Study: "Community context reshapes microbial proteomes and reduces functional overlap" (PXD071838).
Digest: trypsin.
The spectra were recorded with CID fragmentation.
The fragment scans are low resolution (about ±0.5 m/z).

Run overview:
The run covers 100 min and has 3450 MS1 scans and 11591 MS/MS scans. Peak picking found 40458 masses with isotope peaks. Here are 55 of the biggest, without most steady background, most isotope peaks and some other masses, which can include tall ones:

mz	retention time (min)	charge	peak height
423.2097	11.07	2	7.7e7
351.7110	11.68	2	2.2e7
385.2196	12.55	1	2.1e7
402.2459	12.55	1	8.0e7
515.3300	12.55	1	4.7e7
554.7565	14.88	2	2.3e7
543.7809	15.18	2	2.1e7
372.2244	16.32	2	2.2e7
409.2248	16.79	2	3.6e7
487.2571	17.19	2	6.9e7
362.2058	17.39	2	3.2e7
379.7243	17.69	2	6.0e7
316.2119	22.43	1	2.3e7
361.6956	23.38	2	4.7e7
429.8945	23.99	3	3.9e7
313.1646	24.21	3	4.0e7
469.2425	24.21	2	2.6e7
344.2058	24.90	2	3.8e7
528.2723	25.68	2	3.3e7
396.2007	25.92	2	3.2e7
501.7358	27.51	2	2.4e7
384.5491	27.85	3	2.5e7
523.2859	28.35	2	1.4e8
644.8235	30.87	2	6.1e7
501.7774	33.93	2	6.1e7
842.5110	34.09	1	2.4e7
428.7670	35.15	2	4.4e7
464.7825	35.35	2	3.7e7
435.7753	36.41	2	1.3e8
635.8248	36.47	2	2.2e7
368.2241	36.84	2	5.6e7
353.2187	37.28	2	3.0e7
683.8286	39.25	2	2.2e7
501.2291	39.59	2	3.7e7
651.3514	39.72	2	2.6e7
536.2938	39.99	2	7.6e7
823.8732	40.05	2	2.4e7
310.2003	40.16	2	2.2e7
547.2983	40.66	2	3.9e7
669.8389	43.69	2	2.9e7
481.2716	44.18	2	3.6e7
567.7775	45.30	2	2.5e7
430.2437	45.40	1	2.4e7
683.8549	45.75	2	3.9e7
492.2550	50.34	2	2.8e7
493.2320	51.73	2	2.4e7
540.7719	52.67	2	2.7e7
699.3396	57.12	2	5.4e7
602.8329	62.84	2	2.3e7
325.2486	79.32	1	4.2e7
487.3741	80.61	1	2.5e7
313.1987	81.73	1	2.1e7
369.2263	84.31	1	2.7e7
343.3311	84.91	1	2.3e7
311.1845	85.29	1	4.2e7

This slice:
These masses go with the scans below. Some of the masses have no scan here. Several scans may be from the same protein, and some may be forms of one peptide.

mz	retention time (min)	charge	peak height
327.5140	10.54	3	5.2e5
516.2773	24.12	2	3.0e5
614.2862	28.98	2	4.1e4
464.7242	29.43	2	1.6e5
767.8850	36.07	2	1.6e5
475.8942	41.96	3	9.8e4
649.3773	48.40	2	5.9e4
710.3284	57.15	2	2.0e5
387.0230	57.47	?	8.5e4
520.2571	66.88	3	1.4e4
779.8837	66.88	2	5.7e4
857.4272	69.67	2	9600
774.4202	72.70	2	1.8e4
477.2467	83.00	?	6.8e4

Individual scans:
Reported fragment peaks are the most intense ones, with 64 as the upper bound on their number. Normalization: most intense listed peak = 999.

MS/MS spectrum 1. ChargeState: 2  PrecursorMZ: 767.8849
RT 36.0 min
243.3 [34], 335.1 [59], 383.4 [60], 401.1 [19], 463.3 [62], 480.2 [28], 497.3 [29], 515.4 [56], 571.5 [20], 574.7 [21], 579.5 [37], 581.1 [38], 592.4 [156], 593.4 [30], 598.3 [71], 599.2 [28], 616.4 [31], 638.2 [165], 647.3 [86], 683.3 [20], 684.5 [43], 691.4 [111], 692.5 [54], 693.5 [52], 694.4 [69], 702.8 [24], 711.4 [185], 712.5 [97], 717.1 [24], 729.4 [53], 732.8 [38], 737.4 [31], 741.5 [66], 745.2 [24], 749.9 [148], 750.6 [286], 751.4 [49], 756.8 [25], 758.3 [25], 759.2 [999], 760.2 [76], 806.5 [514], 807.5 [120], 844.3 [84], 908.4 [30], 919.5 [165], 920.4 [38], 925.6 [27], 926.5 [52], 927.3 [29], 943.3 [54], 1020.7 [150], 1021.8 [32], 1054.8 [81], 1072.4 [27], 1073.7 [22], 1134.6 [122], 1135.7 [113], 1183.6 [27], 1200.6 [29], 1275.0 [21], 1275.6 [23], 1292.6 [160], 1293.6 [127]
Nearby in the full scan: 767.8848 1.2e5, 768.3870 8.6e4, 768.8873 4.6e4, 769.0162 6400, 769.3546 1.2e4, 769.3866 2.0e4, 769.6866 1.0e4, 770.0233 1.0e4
Assignment: IEGTNTIDVEQTSK, 0.99
Peak annotations: y3 at 335.1; y4 at 463.3; y5 at 592.4; y6 at 691.4; y7 at 806.5; y8 at 919.5; y9 at 1020.7; y10 at 1134.6; y12 at 1292.6; y12^2 at 647.3; b2 at 243.3; b4 at 401.1; b5 at 515.4; b6 at 616.4; b7 at 729.4; b10 at 1072.4; b11 at 1200.6; y12-NH3 at 1275.6; b4-H2O at 383.4; b5-H2O at 497.3; b6-H2O at 598.3; b9-H2O at 925.6; b9-NH3 at 926.5; b11-NH3 at 1183.6; b7-H2O or y13^2 at 711.4; prec-H2O^2 at 759.2; y5 13C at 593.4; y6 13C at 692.5; y7 13C at 807.5; y8 13C at 920.4; y9 13C at 1021.8; y12 13C at 1293.6

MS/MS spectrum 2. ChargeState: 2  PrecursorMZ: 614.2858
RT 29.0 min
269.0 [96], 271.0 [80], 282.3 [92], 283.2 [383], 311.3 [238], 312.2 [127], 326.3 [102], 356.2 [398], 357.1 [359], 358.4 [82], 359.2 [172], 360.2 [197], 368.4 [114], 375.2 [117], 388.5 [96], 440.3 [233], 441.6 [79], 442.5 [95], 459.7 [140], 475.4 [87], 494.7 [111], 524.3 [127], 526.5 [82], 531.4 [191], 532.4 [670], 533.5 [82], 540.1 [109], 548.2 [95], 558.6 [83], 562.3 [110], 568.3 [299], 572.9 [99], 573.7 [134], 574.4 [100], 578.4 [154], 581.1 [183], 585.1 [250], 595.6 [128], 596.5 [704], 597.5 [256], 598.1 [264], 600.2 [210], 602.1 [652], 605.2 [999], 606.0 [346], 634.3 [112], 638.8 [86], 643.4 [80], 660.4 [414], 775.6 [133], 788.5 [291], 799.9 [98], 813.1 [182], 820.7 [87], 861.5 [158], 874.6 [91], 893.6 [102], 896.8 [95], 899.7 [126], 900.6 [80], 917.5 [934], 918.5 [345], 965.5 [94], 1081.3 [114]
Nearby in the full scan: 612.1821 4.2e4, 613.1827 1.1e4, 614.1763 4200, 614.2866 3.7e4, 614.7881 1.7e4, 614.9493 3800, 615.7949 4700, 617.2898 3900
Assignment: YFEQQGDNVK, 0.99
Peak annotations: y3 at 360.2; y4 at 475.4; y5 at 532.4; y6 at 660.4; y7 at 788.5; y8 at 917.5; b2 at 311.3; b3 at 440.3; b4 at 568.3; y6-NH3 at 643.4; b8-NH3 at 965.5; a2 at 283.2; prec-H2O^2 at 605.2; y5 13C at 533.5; y8 13C at 918.5

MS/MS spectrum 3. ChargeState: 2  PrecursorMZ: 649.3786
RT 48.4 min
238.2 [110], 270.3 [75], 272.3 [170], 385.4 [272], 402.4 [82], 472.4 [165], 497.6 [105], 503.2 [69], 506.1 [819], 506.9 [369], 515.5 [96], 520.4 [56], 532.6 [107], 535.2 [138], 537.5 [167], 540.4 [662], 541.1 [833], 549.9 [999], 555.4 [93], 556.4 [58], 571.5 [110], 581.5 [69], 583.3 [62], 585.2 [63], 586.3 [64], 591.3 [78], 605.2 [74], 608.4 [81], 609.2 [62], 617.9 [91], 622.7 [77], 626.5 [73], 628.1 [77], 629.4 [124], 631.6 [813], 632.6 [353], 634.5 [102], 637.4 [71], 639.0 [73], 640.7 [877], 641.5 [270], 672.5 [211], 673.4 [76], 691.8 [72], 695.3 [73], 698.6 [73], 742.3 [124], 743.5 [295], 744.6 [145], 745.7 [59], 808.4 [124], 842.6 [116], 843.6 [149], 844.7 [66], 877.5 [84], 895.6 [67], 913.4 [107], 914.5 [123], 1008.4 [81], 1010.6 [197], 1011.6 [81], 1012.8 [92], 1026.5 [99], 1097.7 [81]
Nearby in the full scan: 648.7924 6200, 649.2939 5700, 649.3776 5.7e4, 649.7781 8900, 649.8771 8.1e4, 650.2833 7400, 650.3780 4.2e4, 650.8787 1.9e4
Assignment: no reliable match

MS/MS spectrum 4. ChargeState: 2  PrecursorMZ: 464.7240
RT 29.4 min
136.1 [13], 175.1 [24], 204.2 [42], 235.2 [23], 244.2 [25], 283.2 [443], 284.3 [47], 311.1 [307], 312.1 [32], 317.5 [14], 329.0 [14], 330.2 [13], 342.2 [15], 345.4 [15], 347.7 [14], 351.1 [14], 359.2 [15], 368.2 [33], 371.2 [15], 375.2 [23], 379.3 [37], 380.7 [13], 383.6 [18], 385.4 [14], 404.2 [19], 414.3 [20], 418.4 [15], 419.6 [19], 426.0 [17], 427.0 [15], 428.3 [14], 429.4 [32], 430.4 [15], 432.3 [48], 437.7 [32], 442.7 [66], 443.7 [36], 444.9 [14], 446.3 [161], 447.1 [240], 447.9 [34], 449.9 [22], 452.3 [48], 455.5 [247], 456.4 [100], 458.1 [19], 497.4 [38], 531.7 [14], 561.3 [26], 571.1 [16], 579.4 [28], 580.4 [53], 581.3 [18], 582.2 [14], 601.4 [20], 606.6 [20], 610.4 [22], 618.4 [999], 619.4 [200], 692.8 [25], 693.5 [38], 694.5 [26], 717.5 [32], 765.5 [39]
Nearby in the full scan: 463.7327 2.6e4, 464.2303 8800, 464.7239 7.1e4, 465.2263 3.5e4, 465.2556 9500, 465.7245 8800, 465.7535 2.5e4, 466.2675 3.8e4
Assignment: YFGESTPK, 0.99
Peak annotations: y2 at 244.2; y4 at 432.3; y5 at 561.3; y6 at 618.4; y7 at 765.5; b2 at 311.1; b3 at 368.2; b4 at 497.4; a2 at 283.2; prec-H2O^2 at 455.5; y6 13C at 619.4

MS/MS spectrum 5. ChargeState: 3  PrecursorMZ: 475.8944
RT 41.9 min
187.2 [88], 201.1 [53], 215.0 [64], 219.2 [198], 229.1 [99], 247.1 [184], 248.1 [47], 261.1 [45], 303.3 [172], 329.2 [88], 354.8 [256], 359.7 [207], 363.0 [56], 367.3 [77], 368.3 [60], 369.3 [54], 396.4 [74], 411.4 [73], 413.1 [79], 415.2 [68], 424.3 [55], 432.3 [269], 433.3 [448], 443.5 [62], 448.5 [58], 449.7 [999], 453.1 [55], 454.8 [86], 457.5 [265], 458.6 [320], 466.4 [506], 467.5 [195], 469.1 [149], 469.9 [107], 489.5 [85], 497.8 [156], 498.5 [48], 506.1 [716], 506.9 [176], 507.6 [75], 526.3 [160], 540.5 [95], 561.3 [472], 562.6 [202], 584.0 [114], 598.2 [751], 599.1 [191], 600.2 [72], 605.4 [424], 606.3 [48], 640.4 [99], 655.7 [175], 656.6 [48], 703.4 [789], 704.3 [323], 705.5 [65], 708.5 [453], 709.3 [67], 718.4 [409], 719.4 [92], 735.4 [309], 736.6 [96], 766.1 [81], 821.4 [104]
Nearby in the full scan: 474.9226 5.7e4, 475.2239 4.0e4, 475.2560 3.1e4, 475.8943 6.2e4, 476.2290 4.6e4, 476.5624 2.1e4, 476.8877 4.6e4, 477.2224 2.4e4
Assignment: RGDEM[Oxidation]IFEGDLK, 0.99
Peak annotations: y4 at 432.3; y5 at 561.3; y6 at 708.5; y6^2 at 354.8; y7 at 821.4; y7^2 at 411.4; b3 at 329.2; b5 at 605.4; b5^2 at 303.3; b6 at 718.4; b6^2 at 359.7; b7^2 at 433.3; b8^2 at 497.8; b9^2 at 526.3; b10^2 at 584.0; b11^2 at 640.4; y9-H2O^2 at 540.5; b7-H2O^2 at 424.3; b5 13C at 606.3; y6 13C at 709.3; b6 13C at 719.4

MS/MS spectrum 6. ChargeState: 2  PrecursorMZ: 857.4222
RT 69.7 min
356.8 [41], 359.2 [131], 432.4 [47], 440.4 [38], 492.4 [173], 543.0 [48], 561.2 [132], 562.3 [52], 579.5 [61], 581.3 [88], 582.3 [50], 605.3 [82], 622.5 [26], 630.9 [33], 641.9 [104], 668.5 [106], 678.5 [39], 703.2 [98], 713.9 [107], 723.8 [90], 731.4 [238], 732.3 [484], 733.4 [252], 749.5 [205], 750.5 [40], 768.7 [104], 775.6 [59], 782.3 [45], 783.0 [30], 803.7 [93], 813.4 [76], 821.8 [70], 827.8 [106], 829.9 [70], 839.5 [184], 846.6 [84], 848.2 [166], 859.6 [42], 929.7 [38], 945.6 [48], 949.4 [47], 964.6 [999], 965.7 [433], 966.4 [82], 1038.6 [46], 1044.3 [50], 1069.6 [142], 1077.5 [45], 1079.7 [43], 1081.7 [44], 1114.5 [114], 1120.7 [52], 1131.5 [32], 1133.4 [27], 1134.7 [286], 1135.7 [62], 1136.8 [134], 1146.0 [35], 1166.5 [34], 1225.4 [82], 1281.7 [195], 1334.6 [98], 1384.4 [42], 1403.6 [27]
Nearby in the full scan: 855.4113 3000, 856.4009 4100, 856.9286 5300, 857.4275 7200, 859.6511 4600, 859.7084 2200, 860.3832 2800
Assignment: ESNTFGIPVYIDETK selected as M+1, 0.99
Peak annotations: y4 at 492.4; y5 at 605.3; y6 at 768.7; y8 at 964.6; y10 at 1134.7; y11 at 1281.7; b4 at 432.4; b5 at 579.5; b7 at 749.5; b8 at 846.6; b9 at 945.6; y3-H2O at 359.2; b5-H2O at 561.2; b7-H2O at 731.4; prec-H2O^2 at 848.2; y8 13C at 965.7; y10 13C at 1135.7

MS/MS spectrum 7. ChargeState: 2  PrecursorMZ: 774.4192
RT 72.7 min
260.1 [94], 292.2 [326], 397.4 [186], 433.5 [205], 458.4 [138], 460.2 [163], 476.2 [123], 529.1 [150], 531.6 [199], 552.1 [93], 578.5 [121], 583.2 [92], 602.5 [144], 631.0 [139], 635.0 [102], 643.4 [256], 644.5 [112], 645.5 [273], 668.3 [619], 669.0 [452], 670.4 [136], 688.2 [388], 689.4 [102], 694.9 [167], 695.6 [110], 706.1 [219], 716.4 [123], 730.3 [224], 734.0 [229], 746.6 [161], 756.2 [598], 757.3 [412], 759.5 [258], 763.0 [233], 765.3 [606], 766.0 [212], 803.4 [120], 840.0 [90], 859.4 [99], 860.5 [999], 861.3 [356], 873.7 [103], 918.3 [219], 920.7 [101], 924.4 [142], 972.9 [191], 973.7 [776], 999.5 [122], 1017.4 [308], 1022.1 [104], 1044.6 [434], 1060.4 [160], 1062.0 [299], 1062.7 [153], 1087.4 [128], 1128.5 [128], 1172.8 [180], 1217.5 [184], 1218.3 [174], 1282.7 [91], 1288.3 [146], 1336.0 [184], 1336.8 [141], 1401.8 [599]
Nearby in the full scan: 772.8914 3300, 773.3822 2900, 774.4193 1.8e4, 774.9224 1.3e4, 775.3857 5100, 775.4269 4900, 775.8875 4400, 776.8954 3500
Assignment: VIYQAIDDVEAALK, 0.99
Peak annotations: y2 at 260.1; y5 at 531.6; y8 at 860.5; y9 at 973.7; y10 at 1044.6; y11 at 1172.8; y12 at 1336.0; y12^2 at 668.3; b6 at 688.2; b7 at 803.4; b9 at 1017.4; b11 at 1217.5; b13 at 1401.8; b6-H2O at 670.4; b9-H2O at 999.5; b10-H2O at 1128.5; prec-H2O^2 at 765.3; b6 13C at 689.4; b11 13C at 1218.3; y12 13C at 1336.8

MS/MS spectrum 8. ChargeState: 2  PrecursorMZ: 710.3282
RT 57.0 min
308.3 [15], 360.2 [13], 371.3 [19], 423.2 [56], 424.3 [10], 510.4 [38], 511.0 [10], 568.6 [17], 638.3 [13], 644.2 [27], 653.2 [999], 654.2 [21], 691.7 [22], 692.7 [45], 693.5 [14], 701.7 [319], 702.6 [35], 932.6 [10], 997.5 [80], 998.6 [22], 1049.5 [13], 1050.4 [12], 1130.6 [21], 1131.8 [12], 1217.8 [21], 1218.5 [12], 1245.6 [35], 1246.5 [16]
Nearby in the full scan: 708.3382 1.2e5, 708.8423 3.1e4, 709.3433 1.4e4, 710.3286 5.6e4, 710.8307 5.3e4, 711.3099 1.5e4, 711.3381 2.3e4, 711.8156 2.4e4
Assignment: not identified

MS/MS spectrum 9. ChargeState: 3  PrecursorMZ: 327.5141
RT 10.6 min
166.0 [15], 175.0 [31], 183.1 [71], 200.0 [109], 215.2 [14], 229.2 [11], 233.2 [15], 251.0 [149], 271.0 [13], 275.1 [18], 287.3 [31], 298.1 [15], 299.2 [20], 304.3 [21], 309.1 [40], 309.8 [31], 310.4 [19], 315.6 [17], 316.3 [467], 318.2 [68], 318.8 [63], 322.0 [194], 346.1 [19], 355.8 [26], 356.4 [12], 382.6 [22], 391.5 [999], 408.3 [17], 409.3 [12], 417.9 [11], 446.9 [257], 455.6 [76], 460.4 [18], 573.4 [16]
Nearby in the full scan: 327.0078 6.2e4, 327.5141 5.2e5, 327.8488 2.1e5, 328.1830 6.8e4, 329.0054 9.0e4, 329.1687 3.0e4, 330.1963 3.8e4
Assignment: AQAHINAGAK, 0.99
Peak annotations: y6^2 at 287.3; y7^2 at 355.8; y8^2 at 391.5; b2 at 200.0; b6^2 at 318.2; y9-NH3^2 at 446.9; b2-NH3 at 183.1; b6-H2O^2 at 309.1

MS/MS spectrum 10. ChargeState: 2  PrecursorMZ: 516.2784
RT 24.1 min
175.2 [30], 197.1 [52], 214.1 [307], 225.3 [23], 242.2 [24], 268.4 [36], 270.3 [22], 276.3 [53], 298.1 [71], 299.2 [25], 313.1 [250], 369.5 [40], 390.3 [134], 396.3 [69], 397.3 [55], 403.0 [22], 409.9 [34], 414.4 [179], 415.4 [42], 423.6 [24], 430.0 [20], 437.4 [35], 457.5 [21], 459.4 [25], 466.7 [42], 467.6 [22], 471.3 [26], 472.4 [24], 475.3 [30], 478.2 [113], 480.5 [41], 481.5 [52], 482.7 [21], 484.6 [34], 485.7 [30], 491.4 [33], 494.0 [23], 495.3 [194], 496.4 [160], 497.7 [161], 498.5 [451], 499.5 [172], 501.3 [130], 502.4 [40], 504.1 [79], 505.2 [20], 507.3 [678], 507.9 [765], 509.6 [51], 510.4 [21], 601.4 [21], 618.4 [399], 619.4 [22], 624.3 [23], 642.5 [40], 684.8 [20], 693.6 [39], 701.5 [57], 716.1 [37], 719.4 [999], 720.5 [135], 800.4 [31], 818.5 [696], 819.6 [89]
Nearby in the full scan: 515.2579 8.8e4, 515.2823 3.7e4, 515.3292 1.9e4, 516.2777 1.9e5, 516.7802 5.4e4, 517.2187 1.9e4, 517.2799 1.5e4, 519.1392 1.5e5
Assignment: VNVTVENTR, 0.99
Peak annotations: y1 at 175.2; y2 at 276.3; y3 at 390.3; y5 at 618.4; y6 at 719.4; y7 at 818.5; b2 at 214.1; b3 at 313.1; b4 at 414.4; b6 at 642.5; y4-H2O at 501.3; y5-NH3 at 601.4; y7-H2O at 800.4; b2-NH3 at 197.1; b4-H2O at 396.3; b5-H2O at 495.3; prec-H2O^2 at 507.3; b4 13C at 415.4; y5 13C at 619.4; y6 13C at 720.5; y7 13C at 819.6

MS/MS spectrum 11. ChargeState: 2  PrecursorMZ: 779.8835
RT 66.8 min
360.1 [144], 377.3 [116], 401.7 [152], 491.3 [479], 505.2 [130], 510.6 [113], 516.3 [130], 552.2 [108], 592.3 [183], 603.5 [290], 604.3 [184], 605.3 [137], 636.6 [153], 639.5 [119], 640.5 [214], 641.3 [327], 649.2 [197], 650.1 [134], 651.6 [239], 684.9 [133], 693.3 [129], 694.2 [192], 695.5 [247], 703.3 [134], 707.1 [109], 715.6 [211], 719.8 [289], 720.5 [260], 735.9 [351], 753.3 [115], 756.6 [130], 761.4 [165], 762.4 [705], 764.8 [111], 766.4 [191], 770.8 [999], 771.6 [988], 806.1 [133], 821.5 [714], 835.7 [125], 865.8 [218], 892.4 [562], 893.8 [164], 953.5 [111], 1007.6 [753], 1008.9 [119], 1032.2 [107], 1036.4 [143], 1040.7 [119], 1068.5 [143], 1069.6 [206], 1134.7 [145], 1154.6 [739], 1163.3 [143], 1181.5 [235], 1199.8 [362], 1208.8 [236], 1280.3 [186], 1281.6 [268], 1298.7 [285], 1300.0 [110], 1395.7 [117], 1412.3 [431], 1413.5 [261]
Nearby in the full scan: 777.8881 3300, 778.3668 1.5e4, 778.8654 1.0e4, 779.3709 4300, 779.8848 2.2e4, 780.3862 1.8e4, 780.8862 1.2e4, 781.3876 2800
Assignment: FGSLFDATQTMVNK, 0.99
Peak annotations: y3 at 360.1; y4 at 491.3; y5 at 592.3; y6 at 720.5; y7 at 821.5; y8 at 892.4; y9 at 1007.6; y10 at 1154.6; b5 at 552.2; b10 at 1068.5; b11 at 1199.8; b12 at 1298.7; y6-NH3 at 703.3; b11-H2O at 1181.5; b12-NH3 at 1281.6; b13-NH3 at 1395.7; a4 at 377.3; a6 at 639.5; prec-H2O^2 at 770.8

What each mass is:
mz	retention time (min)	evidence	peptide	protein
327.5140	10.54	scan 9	AQAHINAGAK	Glyceraldehyde-3-phosphate dehydrogenase (A0A1M6EF42)
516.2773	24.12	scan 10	VNVTVENTR	rpoA
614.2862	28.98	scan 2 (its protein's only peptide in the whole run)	YFEQQGDNVK	ATP-dependent helicase/nuclease subunit B (A0A1M5ZUV0) (rests on one peptide)
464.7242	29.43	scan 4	YFGESTPK	4Fe-4S ferredoxin-type domain-containing protein (A0A1M6FBD9)
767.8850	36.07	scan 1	IEGTNTIDVEQTSK	4Fe-4S ferredoxin-type domain-containing protein (A0A1M6FBD9)
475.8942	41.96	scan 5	RGDEM[Oxidation]IFEGDLK	infB
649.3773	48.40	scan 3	no label	-
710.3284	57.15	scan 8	no label	-
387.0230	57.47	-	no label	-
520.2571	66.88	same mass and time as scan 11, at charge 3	FGSLFDATQTMVNK	Glyceraldehyde-3-phosphate dehydrogenase (A0A1M6EF42)
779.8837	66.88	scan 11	FGSLFDATQTMVNK	Glyceraldehyde-3-phosphate dehydrogenase (A0A1M6EF42)
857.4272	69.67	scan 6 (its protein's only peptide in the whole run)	ESNTFGIPVYIDETK selected as M+1	ATP-dependent helicase/nuclease subunit B (A0A1M5ZUV0) (rests on one peptide)
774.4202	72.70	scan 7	VIYQAIDDVEAALK	infB
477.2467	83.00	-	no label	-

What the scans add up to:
- Scans 1 and 4: 2 peptides of 4Fe-4S ferredoxin-type domain-containing protein (SAMN02745229_03882, A0A1M6FBD9, Butyrivibrio fibrisolvens). These scans cover residues 5-12 and 23-36 of its 376 residues.
- Scans 2 and 6: 2 peptides of ATP-dependent helicase/nuclease subunit B (SAMN02745229_02687, A0A1M5ZUV0, Butyrivibrio fibrisolvens). These scans cover residues 382-396 and 531-540 of its 1180 residues.
- Scans 5 and 7: 2 peptides of Translation initiation factor IF-2 (infB, A0A1M6CDV7, Butyrivibrio fibrisolvens). These scans cover residues 892-905 and 954-965 of its 1010 residues.
- Scans 9 and 11: 2 peptides of Glyceraldehyde-3-phosphate dehydrogenase (SAMN02745229_03712, A0A1M6EF42, Butyrivibrio fibrisolvens). These scans cover residues 113-122 and 295-308 of its 343 residues.